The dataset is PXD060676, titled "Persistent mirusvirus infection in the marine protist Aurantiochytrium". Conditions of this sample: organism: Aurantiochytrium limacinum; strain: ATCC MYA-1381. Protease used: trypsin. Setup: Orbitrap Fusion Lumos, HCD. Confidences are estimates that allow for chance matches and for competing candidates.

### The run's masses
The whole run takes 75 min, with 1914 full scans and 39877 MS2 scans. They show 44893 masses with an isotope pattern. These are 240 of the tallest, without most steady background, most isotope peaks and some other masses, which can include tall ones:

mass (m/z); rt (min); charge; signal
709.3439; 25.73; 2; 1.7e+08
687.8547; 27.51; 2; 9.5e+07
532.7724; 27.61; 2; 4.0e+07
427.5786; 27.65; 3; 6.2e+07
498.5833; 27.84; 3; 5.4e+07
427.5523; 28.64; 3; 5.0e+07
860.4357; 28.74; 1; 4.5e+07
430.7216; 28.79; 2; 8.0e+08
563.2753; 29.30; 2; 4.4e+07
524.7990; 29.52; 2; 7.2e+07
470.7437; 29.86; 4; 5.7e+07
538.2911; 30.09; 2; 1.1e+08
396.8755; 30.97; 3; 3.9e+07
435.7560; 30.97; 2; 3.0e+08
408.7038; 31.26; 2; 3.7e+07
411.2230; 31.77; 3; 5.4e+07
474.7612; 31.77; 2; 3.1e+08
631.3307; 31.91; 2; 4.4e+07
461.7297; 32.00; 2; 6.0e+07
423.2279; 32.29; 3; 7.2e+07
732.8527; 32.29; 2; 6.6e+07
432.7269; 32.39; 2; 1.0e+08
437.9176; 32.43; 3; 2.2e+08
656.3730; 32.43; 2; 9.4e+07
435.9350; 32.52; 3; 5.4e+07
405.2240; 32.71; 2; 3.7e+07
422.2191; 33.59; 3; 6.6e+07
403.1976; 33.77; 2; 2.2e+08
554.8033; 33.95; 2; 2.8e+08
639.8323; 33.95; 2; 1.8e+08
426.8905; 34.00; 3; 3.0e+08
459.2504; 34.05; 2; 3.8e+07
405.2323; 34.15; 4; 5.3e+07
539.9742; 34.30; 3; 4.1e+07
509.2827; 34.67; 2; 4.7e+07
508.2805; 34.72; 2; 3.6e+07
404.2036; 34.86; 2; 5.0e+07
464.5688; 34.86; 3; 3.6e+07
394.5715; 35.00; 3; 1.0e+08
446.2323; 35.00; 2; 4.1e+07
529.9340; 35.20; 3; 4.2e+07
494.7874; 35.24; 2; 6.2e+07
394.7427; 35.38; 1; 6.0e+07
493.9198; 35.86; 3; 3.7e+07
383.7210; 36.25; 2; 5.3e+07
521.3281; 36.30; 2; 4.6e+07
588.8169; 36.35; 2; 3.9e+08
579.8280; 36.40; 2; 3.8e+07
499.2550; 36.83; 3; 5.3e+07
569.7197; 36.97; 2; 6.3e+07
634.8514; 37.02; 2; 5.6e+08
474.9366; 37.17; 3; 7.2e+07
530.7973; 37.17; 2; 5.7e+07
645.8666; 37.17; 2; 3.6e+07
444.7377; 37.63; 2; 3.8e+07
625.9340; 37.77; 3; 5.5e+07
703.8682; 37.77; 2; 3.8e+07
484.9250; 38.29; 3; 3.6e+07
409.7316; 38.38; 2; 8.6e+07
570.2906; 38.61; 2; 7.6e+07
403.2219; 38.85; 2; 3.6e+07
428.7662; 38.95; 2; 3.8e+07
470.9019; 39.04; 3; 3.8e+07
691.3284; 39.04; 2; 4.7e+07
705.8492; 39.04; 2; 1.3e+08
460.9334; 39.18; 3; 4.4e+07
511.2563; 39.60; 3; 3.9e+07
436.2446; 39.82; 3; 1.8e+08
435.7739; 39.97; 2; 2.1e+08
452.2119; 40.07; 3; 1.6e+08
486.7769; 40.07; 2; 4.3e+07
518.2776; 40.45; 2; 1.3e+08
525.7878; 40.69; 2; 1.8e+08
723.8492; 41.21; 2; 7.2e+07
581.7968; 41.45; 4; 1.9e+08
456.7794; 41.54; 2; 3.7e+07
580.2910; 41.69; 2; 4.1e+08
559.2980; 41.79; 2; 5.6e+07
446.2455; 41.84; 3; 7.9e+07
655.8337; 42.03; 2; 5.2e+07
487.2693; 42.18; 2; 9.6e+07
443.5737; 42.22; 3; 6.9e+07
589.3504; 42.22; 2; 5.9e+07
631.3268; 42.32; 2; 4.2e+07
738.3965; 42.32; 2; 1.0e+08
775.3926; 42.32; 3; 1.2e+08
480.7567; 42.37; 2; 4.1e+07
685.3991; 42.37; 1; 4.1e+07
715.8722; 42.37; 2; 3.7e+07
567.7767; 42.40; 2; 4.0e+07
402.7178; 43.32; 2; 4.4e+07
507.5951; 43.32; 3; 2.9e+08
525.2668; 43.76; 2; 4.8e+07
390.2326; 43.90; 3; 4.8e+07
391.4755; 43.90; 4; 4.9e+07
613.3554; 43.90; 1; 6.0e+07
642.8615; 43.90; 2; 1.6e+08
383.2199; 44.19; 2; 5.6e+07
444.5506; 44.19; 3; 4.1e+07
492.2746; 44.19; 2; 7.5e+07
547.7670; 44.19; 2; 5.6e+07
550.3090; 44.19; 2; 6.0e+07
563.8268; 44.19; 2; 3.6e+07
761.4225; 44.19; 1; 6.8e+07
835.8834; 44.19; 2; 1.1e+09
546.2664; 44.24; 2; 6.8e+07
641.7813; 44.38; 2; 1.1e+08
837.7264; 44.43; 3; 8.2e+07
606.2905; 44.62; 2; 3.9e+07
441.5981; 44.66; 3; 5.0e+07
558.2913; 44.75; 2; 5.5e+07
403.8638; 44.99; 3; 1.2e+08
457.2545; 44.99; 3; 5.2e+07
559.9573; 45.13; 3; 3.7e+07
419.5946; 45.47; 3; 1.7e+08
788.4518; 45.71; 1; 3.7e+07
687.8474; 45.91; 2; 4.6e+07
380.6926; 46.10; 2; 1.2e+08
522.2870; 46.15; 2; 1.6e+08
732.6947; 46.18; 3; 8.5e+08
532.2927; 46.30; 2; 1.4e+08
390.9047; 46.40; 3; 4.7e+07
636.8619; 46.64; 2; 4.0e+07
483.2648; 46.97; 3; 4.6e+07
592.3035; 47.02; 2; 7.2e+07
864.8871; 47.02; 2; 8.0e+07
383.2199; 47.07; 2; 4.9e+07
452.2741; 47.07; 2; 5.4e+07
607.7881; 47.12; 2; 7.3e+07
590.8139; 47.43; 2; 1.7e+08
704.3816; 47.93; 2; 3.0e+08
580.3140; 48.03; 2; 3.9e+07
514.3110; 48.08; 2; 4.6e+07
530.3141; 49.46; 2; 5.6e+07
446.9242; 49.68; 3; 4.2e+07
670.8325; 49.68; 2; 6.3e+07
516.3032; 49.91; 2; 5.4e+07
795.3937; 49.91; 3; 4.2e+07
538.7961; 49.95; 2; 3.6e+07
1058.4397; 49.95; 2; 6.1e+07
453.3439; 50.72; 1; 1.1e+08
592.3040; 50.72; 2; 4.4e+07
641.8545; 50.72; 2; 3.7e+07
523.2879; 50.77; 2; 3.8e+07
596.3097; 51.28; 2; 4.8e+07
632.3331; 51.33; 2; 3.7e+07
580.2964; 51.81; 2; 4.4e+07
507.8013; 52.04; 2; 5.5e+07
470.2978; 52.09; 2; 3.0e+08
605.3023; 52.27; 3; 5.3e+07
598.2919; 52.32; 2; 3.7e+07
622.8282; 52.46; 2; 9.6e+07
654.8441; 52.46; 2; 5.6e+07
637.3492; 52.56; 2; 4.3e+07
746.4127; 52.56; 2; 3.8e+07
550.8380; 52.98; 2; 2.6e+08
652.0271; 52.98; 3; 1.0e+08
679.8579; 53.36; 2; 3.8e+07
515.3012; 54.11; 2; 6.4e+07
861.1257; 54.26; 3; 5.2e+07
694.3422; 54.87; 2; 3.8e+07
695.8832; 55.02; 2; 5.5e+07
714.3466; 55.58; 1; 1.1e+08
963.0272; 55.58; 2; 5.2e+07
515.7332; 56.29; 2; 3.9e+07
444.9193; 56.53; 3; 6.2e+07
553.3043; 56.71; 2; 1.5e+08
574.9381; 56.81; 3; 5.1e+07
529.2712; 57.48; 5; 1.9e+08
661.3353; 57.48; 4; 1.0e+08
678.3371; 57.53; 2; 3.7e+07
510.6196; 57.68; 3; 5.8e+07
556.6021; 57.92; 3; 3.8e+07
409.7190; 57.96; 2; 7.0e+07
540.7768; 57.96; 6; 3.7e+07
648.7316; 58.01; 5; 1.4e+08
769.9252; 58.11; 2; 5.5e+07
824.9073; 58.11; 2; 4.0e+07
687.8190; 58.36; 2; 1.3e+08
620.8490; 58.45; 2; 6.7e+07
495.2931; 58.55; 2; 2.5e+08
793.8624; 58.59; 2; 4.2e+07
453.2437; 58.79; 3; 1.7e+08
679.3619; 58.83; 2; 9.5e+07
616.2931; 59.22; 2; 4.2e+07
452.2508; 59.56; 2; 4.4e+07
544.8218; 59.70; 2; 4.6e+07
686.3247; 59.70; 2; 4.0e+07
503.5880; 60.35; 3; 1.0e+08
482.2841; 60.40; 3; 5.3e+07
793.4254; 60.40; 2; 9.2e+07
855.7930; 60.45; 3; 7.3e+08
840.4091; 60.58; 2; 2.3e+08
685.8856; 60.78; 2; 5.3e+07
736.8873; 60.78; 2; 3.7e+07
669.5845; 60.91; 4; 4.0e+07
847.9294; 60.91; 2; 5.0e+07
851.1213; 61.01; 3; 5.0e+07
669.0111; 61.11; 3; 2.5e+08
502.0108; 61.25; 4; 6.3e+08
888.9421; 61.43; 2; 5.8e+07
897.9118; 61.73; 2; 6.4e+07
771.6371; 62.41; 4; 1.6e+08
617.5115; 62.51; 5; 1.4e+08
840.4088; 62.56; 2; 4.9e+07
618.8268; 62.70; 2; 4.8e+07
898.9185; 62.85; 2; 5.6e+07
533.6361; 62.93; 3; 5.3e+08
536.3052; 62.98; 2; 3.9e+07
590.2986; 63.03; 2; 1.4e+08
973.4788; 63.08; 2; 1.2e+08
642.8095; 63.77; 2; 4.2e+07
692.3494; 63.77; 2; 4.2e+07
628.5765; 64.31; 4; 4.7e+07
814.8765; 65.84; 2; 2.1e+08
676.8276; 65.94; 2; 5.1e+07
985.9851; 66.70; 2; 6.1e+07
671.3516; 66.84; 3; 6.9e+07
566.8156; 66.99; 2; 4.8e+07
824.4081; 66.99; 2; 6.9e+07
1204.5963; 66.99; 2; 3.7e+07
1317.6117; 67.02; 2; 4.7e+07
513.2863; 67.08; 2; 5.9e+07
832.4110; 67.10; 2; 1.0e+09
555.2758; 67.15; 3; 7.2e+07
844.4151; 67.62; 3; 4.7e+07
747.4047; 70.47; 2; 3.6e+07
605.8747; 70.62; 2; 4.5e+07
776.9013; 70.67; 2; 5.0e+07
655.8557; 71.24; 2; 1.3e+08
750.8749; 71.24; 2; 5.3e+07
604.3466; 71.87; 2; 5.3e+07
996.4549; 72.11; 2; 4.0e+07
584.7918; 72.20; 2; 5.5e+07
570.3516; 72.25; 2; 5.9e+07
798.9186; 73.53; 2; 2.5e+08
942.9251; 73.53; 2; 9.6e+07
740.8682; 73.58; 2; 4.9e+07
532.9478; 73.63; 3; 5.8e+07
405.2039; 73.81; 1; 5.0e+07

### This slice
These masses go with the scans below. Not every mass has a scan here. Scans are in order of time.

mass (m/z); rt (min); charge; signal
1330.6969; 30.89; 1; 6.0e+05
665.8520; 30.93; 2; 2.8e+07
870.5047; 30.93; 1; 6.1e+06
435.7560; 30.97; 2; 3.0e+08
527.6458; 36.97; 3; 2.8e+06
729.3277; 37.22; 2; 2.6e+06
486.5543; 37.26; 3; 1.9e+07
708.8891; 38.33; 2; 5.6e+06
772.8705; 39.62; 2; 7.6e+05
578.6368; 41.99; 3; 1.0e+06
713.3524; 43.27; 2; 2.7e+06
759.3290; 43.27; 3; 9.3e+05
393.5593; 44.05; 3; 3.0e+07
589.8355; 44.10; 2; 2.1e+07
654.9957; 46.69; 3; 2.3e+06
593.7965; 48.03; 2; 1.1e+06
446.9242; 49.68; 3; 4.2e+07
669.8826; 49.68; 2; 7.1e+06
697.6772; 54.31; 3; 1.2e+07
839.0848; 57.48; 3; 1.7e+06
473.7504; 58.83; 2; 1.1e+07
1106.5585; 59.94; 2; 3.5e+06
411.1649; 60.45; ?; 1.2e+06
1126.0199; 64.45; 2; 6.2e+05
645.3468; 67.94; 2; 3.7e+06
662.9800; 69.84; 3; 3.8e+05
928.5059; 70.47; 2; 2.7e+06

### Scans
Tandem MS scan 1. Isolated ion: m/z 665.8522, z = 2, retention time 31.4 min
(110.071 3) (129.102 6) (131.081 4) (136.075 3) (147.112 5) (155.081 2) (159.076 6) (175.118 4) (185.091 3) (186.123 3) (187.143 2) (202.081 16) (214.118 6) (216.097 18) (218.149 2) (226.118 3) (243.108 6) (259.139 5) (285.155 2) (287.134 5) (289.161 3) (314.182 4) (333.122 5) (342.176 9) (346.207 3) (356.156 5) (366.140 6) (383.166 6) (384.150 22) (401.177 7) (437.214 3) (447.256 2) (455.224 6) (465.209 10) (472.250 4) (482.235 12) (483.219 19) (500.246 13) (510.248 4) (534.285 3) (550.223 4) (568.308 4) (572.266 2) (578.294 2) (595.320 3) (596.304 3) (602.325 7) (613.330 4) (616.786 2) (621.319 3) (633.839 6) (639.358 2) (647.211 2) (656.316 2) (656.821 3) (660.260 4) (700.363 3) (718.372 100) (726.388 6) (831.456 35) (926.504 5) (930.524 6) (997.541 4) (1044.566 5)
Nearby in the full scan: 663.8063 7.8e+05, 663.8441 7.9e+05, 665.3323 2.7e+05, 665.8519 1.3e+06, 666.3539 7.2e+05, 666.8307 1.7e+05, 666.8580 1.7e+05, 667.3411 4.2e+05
Leading candidate: SAGANVIPSSTGAAK
Probability correct: 99%
Other candidates: none found
Fragment assignments: y1-H2O (129.102), a2 (131.081), y1 (147.112), b2 (159.076), int PS (185.091), int NV-CO (186.123), int NV (214.118), b3 (216.097), y2 (218.149), int GAN (243.108), a4 (259.139), int ANV (285.155), b4 (287.134), int GANV (342.176), y4 (346.207), b5-H2O (383.166), b5-NH3 (384.150), b5 (401.177), y5 (447.256), a6 (472.250), b6-H2O (482.235), b6-NH3 (483.219), b6 (500.246), y6 (534.285), b7-H2O (595.320), b7-NH3 (596.304), b7 (613.330), y7 (621.319), y8-H2O (700.363), y8 (718.372), y9 (831.456), y10 (930.524), y11 (1044.566)

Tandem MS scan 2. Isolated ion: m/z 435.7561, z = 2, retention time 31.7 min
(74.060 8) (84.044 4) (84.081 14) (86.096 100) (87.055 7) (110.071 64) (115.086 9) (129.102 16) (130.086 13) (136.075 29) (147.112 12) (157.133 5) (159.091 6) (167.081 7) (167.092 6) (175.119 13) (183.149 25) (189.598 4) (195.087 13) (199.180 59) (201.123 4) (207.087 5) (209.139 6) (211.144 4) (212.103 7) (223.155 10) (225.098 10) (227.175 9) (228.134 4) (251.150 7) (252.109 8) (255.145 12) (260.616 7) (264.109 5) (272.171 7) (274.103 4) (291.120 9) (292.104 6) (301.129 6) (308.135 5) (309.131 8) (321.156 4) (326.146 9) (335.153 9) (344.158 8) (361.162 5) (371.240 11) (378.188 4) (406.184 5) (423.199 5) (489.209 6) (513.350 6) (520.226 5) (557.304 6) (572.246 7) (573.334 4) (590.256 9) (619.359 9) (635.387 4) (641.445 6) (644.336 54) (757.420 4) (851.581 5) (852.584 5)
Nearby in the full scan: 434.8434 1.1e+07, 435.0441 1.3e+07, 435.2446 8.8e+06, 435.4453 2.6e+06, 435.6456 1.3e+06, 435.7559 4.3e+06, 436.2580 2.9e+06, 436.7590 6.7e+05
Leading candidate: IISGEVPR
Probability correct: 98%
Other candidates: none found
Fragment assignments: imm. E-H2O (84.044), imm. L/I (86.096), y1 (175.119), a2 (199.180), b2 (227.175), y2-NH3 (255.145), y2 (272.171), int SGE (274.103), y3 (371.240), y5 (557.304), y6 (644.336), y7 (757.420)

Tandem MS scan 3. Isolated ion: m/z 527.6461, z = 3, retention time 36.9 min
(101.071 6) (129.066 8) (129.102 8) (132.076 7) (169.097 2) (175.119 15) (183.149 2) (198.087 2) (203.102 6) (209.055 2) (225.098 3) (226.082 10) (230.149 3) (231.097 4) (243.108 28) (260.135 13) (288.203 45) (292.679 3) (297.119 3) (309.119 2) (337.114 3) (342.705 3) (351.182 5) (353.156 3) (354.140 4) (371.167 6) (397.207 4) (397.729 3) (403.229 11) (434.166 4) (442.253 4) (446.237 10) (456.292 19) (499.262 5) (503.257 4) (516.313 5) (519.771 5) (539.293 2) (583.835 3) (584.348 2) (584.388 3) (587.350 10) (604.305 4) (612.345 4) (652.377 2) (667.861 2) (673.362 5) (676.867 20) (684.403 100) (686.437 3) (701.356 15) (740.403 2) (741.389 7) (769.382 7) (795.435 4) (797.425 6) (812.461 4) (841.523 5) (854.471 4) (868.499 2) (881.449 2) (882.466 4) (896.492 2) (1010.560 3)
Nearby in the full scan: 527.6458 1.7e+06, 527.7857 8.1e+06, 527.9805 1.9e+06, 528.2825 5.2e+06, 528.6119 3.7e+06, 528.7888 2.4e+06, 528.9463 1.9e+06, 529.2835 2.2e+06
Leading candidate: LRDNIQGVTKPAIR
Probability correct: 99%
Other candidates: none found
Fragment assignments: imm. Q (101.071), y1 (175.119), y2 (288.203), y4 (456.292), b4 (499.262), a5 (584.348), y5 (584.388), b5 (612.345), b6 (740.403), b7 (797.425), y8 (841.523), a8 (868.499), b8 (896.492)

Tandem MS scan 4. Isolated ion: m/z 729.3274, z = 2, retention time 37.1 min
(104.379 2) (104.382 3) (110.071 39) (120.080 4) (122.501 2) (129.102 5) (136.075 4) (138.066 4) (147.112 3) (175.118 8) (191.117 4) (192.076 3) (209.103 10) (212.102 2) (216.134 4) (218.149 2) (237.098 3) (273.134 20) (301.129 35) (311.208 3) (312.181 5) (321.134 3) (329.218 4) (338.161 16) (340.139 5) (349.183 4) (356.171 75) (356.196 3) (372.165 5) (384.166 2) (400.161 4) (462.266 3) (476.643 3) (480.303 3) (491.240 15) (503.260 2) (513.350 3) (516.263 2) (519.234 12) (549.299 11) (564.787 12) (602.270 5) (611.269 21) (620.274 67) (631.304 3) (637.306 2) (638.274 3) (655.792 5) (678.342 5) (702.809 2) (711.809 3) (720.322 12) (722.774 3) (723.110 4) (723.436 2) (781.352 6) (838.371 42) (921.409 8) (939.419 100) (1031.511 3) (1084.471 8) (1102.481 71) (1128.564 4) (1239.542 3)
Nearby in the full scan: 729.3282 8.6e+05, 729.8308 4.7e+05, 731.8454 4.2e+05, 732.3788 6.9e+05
Leading candidate: FAHYTGCQ[+0.9840]SLSSR
Probability correct: 99%
Other candidates: none found
Fragment assignments: imm. H (110.071), imm. F (120.080), imm. Y (136.075), y1 (175.118), a2 (191.117), int AH (209.103), int HY-CO (273.134), int HY (301.129), b3-H2O (338.161), y3 (349.183), b3 (356.171), int AHY (372.165), y4 (462.266), a4 (491.240), b4 (519.234), y5 (549.299), b5-H2O (602.270), y11-H2O 2+ (611.269), y12 2+ (655.792), y6 (678.342), parent-H2O 2+ (720.322), y7 (781.352), y8 (838.371), y9-H2O (921.409), y9 (939.419), y10-H2O (1084.471), y10 (1102.481), y11 (1239.542)

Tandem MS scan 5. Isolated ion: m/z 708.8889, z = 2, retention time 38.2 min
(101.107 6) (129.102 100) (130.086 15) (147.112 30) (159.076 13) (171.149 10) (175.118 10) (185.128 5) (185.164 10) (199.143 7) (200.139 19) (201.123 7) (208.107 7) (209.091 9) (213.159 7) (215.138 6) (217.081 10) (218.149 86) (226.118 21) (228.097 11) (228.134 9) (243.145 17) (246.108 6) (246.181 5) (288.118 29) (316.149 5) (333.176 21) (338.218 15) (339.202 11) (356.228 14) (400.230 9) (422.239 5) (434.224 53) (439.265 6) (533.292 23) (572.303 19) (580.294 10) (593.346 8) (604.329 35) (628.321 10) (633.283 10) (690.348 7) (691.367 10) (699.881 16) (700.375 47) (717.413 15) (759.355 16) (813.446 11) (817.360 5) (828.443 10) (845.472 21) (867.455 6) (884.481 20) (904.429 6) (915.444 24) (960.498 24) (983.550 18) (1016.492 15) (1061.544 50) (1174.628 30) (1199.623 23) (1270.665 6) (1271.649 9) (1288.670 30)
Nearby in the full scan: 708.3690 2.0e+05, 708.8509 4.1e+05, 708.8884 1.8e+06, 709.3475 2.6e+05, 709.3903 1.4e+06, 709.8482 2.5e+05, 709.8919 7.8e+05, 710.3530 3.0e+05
Leading candidate: no peptide assigned

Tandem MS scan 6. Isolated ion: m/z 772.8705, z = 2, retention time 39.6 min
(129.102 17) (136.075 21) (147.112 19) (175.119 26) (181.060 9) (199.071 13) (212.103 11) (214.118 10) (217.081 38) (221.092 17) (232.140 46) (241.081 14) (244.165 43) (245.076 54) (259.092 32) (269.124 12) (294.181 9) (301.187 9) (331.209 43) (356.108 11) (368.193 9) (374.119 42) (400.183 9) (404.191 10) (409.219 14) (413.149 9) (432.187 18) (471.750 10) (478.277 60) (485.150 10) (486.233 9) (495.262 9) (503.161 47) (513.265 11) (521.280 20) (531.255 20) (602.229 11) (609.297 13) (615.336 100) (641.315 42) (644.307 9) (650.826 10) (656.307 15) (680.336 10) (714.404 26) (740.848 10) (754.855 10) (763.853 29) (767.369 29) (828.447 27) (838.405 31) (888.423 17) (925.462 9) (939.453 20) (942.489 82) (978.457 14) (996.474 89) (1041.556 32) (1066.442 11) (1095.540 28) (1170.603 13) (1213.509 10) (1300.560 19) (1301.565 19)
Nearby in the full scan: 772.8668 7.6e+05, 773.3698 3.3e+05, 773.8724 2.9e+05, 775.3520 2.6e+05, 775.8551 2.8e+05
Leading candidate: DEEEVNNVHFVGR as its M+1 isotope
Probability correct: 90%
Other candidates: none found
Fragment assignments: y1 (175.119), int VN (214.118), a2 (217.081), y2 (232.140), int EE-H2O (241.081), b2 (245.076), int EE (259.092), y3 (331.209), b3-H2O (356.108), b3 (374.119), y8 2+ (471.750), y4 (478.277), b4-H2O (485.150), b4 (503.161), y9 2+ (521.280), b5 (602.229), y5 (615.336), y11-H2O 2+ (641.315), y6 (714.404), parent-NH3 2+ (763.853), y7 (828.447), y8-NH3 (925.462), y8 (942.489), y9 (1041.556), b9 (1066.442), y10 (1170.603), b10 (1213.509)

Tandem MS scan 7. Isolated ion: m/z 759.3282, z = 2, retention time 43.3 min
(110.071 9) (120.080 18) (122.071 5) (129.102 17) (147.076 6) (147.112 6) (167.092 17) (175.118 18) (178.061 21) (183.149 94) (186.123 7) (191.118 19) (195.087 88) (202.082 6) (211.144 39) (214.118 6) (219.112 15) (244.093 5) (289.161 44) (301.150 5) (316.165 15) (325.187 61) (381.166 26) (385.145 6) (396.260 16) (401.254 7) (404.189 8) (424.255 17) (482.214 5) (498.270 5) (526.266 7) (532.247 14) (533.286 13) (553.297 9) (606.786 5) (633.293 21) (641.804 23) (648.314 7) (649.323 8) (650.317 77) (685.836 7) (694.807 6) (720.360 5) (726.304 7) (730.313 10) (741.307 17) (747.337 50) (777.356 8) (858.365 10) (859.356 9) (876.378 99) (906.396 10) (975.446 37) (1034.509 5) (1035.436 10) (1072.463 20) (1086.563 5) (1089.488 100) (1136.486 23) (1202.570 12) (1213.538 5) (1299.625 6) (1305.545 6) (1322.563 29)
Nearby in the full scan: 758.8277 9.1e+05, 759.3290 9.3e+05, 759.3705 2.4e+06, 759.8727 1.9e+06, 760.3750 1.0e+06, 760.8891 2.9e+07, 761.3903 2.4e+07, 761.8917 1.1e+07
Leading candidate: GHWTEEEDNMLR as its M+1 isotope
Probability correct: 99%
Other candidates: none found
Fragment assignments: imm. H (110.071), a2 (167.092), y1 (175.118), b2 (195.087), b3 (381.166), b4 (482.214), y4 (533.286), y5 (648.314), y5 isotope (649.323), y11 2+ (730.313), y6 (777.356), y7 (906.396), y8 (1035.436), y9 (1136.486), y10-NH3 (1305.545), y10 (1322.563)

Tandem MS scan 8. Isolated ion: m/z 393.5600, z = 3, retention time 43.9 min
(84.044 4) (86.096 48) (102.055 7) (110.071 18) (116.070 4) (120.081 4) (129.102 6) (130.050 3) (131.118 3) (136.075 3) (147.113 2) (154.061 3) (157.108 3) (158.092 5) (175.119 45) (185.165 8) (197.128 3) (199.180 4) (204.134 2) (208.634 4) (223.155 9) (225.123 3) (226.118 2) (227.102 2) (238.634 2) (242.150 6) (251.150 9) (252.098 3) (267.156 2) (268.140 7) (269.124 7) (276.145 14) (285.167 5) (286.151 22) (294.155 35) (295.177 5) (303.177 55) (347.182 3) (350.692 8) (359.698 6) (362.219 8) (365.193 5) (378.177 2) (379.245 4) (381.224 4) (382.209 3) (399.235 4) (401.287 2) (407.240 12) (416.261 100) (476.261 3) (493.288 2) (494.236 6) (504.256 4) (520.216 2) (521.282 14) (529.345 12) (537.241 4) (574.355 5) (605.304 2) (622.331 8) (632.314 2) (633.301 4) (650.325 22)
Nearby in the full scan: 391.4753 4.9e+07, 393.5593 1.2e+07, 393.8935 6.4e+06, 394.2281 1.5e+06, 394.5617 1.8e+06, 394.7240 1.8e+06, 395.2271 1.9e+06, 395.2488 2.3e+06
Leading candidate: GVHINELIQR
Probability correct: 99%
Other candidates: none found
Fragment assignments: imm. E-H2O (84.044), imm. L/I (86.096), imm. E (102.055), imm. H (110.071), a2 (129.102), y1-H2O (157.108), y1-NH3 (158.092), y1 (175.119), y3 2+ (208.634), int HI-CO (223.155), int IQ (242.150), int HI (251.150), b3-H2O (276.145), y2-H2O (285.167), y2-NH3 (286.151), b3 (294.155), y2 (303.177), int HIN (365.193), a4 (379.245), b7 2+ (382.209), y3-NH3 (399.235), b4 (407.240), y3 (416.261), a5 (493.288), int HINE (494.236), b5-NH3 (504.256), b5 (521.282), y4 (529.345), a6 (622.331), b6-H2O (632.314), b6-NH3 (633.301), b6 (650.325)

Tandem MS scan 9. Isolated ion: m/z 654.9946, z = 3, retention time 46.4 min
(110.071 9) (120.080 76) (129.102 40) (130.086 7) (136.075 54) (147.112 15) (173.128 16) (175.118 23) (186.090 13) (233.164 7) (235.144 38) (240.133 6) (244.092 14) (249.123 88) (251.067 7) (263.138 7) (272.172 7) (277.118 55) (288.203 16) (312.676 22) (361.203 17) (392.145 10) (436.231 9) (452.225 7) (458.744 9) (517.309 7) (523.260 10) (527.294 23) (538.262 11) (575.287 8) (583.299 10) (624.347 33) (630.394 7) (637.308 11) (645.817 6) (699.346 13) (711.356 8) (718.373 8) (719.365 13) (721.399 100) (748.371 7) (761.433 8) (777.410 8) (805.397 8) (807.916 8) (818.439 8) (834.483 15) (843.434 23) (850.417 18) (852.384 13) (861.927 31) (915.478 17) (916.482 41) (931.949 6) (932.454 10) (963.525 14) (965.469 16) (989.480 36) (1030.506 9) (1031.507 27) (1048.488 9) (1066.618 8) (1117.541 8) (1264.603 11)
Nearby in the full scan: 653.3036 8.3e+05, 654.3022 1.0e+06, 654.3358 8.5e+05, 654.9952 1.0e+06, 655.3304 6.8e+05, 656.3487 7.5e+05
Leading candidate: VYGGIAHFQPSGPQAGGYR as its M+1 isotope
Probability correct: 99%
Other candidates: none found
Fragment assignments: imm. H (110.071), imm. F (120.080), imm. Y (136.075), y1 (175.118), a2 (235.144), b2 (263.138), y4 (452.225), y5 (523.260), int PSGPQA (538.262), b14-H2O 2+ (711.356), y7 (748.371), y8 (805.397), y17 2+ (850.417), y18 2+ (931.949), y18 2+ isotope (932.454), y10 (989.480), y11 (1117.541), y12 (1264.603)

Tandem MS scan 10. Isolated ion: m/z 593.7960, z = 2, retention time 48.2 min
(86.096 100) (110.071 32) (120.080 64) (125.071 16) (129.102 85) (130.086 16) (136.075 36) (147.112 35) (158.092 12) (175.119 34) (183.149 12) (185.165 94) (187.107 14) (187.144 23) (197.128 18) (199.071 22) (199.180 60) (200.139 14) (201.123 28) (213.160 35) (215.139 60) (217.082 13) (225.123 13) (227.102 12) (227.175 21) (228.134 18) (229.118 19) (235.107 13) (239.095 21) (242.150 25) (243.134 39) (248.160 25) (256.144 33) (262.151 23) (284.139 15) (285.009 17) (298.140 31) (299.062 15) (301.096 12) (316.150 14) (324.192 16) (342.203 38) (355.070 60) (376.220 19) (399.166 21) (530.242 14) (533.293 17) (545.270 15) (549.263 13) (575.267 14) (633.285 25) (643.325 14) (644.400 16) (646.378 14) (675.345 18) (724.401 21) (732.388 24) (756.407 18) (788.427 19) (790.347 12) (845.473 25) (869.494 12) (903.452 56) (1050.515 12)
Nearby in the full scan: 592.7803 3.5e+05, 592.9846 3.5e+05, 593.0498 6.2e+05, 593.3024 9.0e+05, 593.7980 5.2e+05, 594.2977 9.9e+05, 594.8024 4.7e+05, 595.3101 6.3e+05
Leading candidate: PWDIDEQRK
Probability correct: 80%
Other candidates: none found
Fragment assignments: imm. L/I (86.096), y1-H2O (129.102), y1-NH3 (130.086), y1 (147.112), a2 (256.144), b2 (284.139), b3 (399.166), y8 2+ (545.270), y5 (675.345), y6 (788.427), y7 (903.452)

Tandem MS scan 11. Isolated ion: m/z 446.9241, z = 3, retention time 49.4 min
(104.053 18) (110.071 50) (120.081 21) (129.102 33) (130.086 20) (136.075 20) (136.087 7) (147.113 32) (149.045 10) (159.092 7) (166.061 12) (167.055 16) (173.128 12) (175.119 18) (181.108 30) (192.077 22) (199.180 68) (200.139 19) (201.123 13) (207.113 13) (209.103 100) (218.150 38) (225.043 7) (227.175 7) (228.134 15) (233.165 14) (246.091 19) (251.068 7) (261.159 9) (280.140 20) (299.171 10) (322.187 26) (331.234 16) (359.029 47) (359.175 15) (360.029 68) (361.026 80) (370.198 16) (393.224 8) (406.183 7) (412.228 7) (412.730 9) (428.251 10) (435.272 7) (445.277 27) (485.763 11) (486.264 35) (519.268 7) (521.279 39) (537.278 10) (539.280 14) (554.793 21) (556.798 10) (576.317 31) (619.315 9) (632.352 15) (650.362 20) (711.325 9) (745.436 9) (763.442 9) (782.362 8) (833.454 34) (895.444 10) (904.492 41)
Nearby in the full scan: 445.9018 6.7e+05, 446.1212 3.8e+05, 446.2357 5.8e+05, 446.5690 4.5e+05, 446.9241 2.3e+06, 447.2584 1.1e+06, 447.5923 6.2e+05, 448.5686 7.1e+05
Leading candidate: LIAHAGSLMNLAK
Probability correct: 99%
Other candidates: none found
Fragment assignments: imm. M (104.053), imm. H (110.071), y1-H2O (129.102), y1-NH3 (130.086), y1 (147.113), a2 (199.180), y2-H2O (200.139), y2-NH3 (201.123), y2 (218.150), b2 (227.175), int AHA (280.140), int NLA (299.171), int IAH (322.187), y3 (331.234), int LMN (359.175), int IAHA (393.224), y4-NH3 (428.251), b4 (435.272), y4 (445.277), y10 2+ (521.279), y11 2+ (556.798), y5 (576.317), b7-H2O (632.352), b7 (650.362), b8-H2O (745.436), b8 (763.442), y8 (833.454), y9 (904.492)

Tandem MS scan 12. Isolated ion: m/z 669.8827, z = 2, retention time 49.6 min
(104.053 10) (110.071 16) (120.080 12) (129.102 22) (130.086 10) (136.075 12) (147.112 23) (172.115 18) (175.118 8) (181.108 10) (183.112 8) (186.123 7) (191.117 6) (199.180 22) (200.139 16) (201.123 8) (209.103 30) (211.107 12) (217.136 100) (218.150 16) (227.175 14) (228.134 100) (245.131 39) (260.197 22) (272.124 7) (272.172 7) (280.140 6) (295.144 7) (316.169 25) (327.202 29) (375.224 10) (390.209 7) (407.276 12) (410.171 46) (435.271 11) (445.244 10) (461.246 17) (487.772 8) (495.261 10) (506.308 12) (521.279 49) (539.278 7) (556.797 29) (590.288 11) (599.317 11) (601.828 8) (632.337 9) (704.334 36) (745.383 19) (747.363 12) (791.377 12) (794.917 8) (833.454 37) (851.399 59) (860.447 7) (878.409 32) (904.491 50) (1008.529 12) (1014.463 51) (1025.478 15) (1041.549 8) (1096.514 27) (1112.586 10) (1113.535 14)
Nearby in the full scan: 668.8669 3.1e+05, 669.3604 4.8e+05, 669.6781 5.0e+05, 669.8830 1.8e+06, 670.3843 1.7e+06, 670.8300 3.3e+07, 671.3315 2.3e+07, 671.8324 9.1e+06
The same neutral mass as scan 11, at another charge and at about the same time. Recurring here: that scan's b2, b4, y1, y2, y8, y9, y10 2+ and y11 2+.
Leading candidate: LIAHAGSLMNLAK
Probability correct: 99%
Other candidates: none found
Fragment assignments: imm. M (104.053), imm. H (110.071), y1-H2O (129.102), y1-NH3 (130.086), y1 (147.112), a2 (199.180), y2-H2O (200.139), y2-NH3 (201.123), y2 (218.150), b2 (227.175), int AHA (280.140), a4 (407.276), b4 (435.271), b5 (506.308), y10 2+ (521.279), y11 2+ (556.797), y8 (833.454), y9 (904.491), b10 (1008.529), y10 (1041.549), y11 (1112.586)

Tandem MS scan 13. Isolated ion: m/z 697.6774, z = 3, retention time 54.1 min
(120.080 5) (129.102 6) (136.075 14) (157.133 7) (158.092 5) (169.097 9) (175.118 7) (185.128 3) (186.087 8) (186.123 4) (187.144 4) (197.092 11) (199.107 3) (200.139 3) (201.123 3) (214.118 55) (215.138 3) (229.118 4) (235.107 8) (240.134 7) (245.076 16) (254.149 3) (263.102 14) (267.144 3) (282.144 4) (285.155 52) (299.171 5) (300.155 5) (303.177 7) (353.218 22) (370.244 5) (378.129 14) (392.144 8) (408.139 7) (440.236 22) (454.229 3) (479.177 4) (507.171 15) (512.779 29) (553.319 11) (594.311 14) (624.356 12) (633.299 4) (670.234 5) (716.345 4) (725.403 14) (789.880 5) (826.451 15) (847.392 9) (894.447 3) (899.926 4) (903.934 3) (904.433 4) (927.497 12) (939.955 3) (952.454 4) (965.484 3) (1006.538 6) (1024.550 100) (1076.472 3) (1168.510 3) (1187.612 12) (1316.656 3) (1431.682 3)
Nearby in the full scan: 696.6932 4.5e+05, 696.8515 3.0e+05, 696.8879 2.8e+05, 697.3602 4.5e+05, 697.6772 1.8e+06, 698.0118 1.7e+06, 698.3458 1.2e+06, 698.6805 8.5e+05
Leading candidate: no reliable match

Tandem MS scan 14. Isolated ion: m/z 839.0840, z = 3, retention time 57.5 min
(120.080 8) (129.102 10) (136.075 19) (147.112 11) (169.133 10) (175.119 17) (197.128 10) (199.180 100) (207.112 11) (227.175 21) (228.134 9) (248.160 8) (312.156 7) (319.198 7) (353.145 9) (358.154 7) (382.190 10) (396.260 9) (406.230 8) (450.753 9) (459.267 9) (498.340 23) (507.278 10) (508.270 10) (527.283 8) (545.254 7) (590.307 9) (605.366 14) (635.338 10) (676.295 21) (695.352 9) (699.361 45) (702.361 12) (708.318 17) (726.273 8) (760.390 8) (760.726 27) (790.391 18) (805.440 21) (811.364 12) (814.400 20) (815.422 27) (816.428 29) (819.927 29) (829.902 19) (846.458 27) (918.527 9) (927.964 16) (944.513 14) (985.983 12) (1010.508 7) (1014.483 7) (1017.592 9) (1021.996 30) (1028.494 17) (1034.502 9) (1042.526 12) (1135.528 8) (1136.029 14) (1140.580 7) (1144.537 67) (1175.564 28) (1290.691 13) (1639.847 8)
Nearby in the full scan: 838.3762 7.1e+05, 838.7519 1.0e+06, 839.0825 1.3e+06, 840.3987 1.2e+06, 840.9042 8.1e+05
Leading candidate: IIGGMGMSEPNHGTDVLGLQTSATK as its M+1 isotope
Probability correct: 99%
Other candidates: none found
Fragment assignments: y1-H2O (129.102), y1 (147.112), a2 (199.180), b2 (227.175), int IGG (228.134), y2 (248.160), y3 (319.198), y4 (406.230), y5 (507.278), y6 (635.338), y8 (805.440), y16 2+ (819.927), y9 (918.527), y18 2+ (927.964), y10 (1017.592), y20 2+ (1021.996), y23-H2O 2+ (1135.528), y23-NH3 2+ (1136.029), y23 2+ (1144.537), b24-H2O 2+ (1175.564), y13 (1290.691)

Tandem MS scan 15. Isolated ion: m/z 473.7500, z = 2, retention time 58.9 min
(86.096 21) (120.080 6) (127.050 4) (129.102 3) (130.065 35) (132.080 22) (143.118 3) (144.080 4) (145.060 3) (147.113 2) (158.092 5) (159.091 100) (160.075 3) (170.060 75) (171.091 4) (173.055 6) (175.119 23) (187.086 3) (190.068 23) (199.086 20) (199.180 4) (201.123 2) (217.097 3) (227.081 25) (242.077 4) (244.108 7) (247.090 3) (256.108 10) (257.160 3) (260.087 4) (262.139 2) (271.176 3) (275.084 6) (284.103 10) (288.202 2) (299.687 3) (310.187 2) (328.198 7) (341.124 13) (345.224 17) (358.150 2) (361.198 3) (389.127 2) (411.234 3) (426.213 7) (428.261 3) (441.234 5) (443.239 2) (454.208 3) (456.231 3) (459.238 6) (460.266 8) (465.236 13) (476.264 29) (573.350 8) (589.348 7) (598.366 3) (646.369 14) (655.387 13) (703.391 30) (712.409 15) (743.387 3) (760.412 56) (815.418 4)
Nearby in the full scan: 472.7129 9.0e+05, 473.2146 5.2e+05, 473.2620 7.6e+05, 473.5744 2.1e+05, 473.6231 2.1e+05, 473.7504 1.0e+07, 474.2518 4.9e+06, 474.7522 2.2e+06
Leading candidate: WGGGIMGLR
Probability correct: 99%
Other candidates: none found
Fragment assignments: imm. L/I (86.096), y1-NH3 (158.092), imm. W (159.091), y1 (175.119), b2 (244.108), y2-NH3 (271.176), y2 (288.202), y3-NH3 (328.198), y3 (345.224), b4 (358.150), y4-NH3 (459.238), parent-NH3 2+ (465.236), y4 (476.264), y5 (589.348), y6 (646.369), y7 (703.391), y8-NH3 (743.387), y8 (760.412)

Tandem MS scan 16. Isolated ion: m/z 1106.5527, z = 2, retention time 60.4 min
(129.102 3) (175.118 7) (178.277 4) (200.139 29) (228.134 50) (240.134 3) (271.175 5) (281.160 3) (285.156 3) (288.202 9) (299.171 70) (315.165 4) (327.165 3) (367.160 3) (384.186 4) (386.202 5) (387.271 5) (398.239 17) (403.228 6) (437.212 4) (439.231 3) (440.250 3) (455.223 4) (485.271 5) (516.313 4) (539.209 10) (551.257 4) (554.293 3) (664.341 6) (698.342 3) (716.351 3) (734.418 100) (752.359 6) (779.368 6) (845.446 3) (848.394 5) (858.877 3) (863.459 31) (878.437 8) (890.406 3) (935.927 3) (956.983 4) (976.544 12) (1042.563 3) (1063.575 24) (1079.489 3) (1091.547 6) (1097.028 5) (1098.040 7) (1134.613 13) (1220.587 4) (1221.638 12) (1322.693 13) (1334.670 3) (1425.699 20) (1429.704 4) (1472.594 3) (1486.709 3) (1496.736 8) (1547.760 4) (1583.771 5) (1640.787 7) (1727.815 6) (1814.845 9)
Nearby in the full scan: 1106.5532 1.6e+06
Leading candidate: NIAVSSGSACTSASLEPSYVLR
Probability correct: 99%
Other candidates: none found
Fragment assignments: y1 (175.118), a2 (200.139), b2 (228.134), a3 (271.175), b3-H2O (281.160), y2 (288.202), b3 (299.171), y3 (387.271), b4 (398.239), b5 (485.271), b6-H2O (554.293), b8-H2O (698.342), b8 (716.351), y6 (734.418), y7-H2O (845.446), y7 (863.459), b10 (890.406), y8 (976.544), y9 (1063.575), parent-NH3 2+ (1098.040), y10 (1134.613), y11 (1221.638), y12 (1322.693), y13 (1425.699), y14 (1496.736), y15 (1583.771), y16 (1640.787), y17 (1727.815), y18 (1814.845)

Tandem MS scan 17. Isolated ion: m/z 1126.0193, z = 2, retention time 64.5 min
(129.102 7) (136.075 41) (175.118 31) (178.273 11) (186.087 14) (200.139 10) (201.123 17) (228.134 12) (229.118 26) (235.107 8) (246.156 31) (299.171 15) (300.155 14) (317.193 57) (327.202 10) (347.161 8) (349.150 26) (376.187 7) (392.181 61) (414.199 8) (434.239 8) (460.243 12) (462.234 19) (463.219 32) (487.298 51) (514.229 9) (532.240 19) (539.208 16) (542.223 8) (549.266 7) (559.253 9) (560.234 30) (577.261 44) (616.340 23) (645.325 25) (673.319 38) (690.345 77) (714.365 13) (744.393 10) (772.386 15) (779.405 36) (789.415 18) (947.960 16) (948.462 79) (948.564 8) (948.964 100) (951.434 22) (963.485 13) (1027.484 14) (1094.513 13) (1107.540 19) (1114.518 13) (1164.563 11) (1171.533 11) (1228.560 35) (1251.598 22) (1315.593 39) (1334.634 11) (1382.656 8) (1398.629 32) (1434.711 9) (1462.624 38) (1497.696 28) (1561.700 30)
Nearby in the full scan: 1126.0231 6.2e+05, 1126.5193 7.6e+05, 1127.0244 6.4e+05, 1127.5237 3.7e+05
Leading candidate: DLYANIVM[+15.9949]SGGSTM[+15.9949]YEGLAAR
Probability correct: 99%
Other candidates: none found
Fragment assignments: imm. Y (136.075), y1 (175.118), int AN (186.087), int NI-CO (200.139), a2 (201.123), int NI (228.134), b2 (229.118), int YA (235.107), y2 (246.156), int ANI (299.171), int EGL (300.155), y3 (317.193), int NIV (327.202), int YAN (349.150), b3 (392.181), int LYAN (462.234), b4 (463.219), y5 (487.298), a5 (549.266), b5-H2O (559.253), b5-NH3 (560.234), b5 (577.261), y6 (616.340), b6-NH3 (673.319), b6 (690.345), b7-NH3 (772.386), y7 (779.405), b7 (789.415), y9-CH4SO (963.485), y9 (1027.484), y11-CH4SO (1107.540), y10 (1114.518), y12-CH4SO (1164.563), y11 (1171.533), y12 (1228.560), y13-CH4SO (1251.598), y13 (1315.593), y14-CH4SO (1398.629), y14 (1462.624), y15-CH4SO (1497.696), y15 (1561.700)

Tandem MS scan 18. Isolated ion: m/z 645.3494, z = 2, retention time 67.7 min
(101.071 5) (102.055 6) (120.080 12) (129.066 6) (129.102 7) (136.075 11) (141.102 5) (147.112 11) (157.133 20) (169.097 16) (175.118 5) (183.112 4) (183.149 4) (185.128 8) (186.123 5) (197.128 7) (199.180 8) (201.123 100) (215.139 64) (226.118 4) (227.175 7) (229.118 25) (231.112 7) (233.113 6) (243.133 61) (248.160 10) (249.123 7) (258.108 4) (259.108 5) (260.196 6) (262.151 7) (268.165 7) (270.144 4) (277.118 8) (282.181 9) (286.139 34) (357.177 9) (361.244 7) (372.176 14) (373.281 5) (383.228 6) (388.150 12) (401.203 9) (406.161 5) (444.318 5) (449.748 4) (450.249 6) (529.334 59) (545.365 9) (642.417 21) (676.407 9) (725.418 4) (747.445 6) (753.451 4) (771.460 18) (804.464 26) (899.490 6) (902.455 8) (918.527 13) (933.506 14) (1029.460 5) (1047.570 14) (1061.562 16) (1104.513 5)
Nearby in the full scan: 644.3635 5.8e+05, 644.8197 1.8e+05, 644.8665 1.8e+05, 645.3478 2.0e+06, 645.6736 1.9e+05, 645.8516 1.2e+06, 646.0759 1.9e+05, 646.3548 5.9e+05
Leading candidate: DIGAEGAMTALLK
Probability correct: 90%
Other candidates: none found
Fragment assignments: imm. E (102.055), y1-H2O (129.102), y1 (147.112), a2 (201.123), b2 (229.118), int GAE (258.108), y2 (260.196), b3 (286.139), b4 (357.177), y3 (373.281), y4 (444.318), y5 (545.365), y6 (676.407), y7 (747.445), y8 (804.464), y9 (933.506), y11 (1061.562)

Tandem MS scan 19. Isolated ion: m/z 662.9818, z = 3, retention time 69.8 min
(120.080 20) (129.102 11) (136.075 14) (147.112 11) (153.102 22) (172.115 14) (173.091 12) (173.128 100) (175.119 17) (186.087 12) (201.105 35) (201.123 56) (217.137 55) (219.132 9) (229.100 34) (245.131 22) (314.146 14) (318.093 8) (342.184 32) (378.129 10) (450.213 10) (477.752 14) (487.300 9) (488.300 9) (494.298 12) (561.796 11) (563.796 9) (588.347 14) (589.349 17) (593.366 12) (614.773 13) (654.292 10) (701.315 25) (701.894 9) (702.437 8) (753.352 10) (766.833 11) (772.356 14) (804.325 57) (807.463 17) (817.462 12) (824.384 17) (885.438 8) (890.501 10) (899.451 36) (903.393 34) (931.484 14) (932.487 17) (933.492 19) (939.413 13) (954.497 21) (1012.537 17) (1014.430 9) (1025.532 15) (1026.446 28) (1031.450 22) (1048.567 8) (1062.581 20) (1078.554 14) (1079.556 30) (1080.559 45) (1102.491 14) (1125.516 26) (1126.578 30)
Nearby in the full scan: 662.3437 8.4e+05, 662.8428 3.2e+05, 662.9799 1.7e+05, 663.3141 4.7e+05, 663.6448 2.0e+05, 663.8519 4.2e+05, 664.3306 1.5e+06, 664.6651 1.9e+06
Leading candidate: PMLLSDDLAQVCGGHSMGR
Probability correct: 99%
Other candidates: none found
Fragment assignments: y1 (175.119), a2 (201.105), b2 (229.100), int SDD (318.093), b3 (342.184), y4 (450.213), y7 (701.315), y15 2+ (766.833), b7 (772.356), y8 (804.325), b8 (885.438), y9 (903.393), y10-NH3 (1014.430), y10 (1031.450), y11 (1102.491)

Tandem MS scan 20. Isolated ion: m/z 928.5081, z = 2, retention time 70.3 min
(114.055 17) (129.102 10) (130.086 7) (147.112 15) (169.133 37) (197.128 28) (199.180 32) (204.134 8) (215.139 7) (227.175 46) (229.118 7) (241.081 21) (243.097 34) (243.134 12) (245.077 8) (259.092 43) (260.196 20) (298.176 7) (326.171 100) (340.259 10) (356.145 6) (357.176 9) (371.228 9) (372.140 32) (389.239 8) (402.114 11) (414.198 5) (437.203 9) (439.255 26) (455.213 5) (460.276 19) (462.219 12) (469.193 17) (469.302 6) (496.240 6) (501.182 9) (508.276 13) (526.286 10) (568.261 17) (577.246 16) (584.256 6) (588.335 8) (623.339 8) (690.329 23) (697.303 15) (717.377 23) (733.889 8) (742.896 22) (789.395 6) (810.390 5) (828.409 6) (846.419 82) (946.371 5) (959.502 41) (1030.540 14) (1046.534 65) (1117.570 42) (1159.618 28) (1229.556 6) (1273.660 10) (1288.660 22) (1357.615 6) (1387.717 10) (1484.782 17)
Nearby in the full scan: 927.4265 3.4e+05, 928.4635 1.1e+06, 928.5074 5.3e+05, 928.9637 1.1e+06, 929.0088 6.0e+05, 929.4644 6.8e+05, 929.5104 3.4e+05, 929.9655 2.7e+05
Leading candidate: no peptide assigned

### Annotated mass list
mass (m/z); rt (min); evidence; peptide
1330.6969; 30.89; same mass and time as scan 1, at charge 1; SAGANVIPSSTGAAK
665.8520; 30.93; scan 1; SAGANVIPSSTGAAK
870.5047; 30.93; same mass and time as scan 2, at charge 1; IISGEVPR
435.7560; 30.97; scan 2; IISGEVPR
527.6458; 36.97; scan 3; LRDNIQGVTKPAIR
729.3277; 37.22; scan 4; FAHYTGCQ[+0.9840]SLSSR
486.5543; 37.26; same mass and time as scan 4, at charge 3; FAHYTGCQ[+0.9840]SLSSR
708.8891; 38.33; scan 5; unlabelled
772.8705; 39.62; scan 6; DEEEVNNVHFVGR as its M+1 isotope
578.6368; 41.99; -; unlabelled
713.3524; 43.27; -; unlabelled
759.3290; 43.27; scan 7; GHWTEEEDNMLR as its M+1 isotope
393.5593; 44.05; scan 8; GVHINELIQR
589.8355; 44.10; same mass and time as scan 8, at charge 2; GVHINELIQR
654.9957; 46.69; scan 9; VYGGIAHFQPSGPQAGGYR as its M+1 isotope
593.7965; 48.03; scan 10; PWDIDEQRK (uncertain)
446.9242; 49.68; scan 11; LIAHAGSLMNLAK
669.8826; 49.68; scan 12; LIAHAGSLMNLAK
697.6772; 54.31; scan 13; unlabelled
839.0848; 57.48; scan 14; IIGGMGMSEPNHGTDVLGLQTSATK as its M+1 isotope
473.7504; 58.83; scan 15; WGGGIMGLR
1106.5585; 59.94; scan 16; NIAVSSGSACTSASLEPSYVLR
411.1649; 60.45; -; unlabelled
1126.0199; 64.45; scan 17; DLYANIVM[+15.9949]SGGSTM[+15.9949]YEGLAAR
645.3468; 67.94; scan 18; DIGAEGAMTALLK
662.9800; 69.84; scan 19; PMLLSDDLAQVCGGHSMGR
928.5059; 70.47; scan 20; unlabelled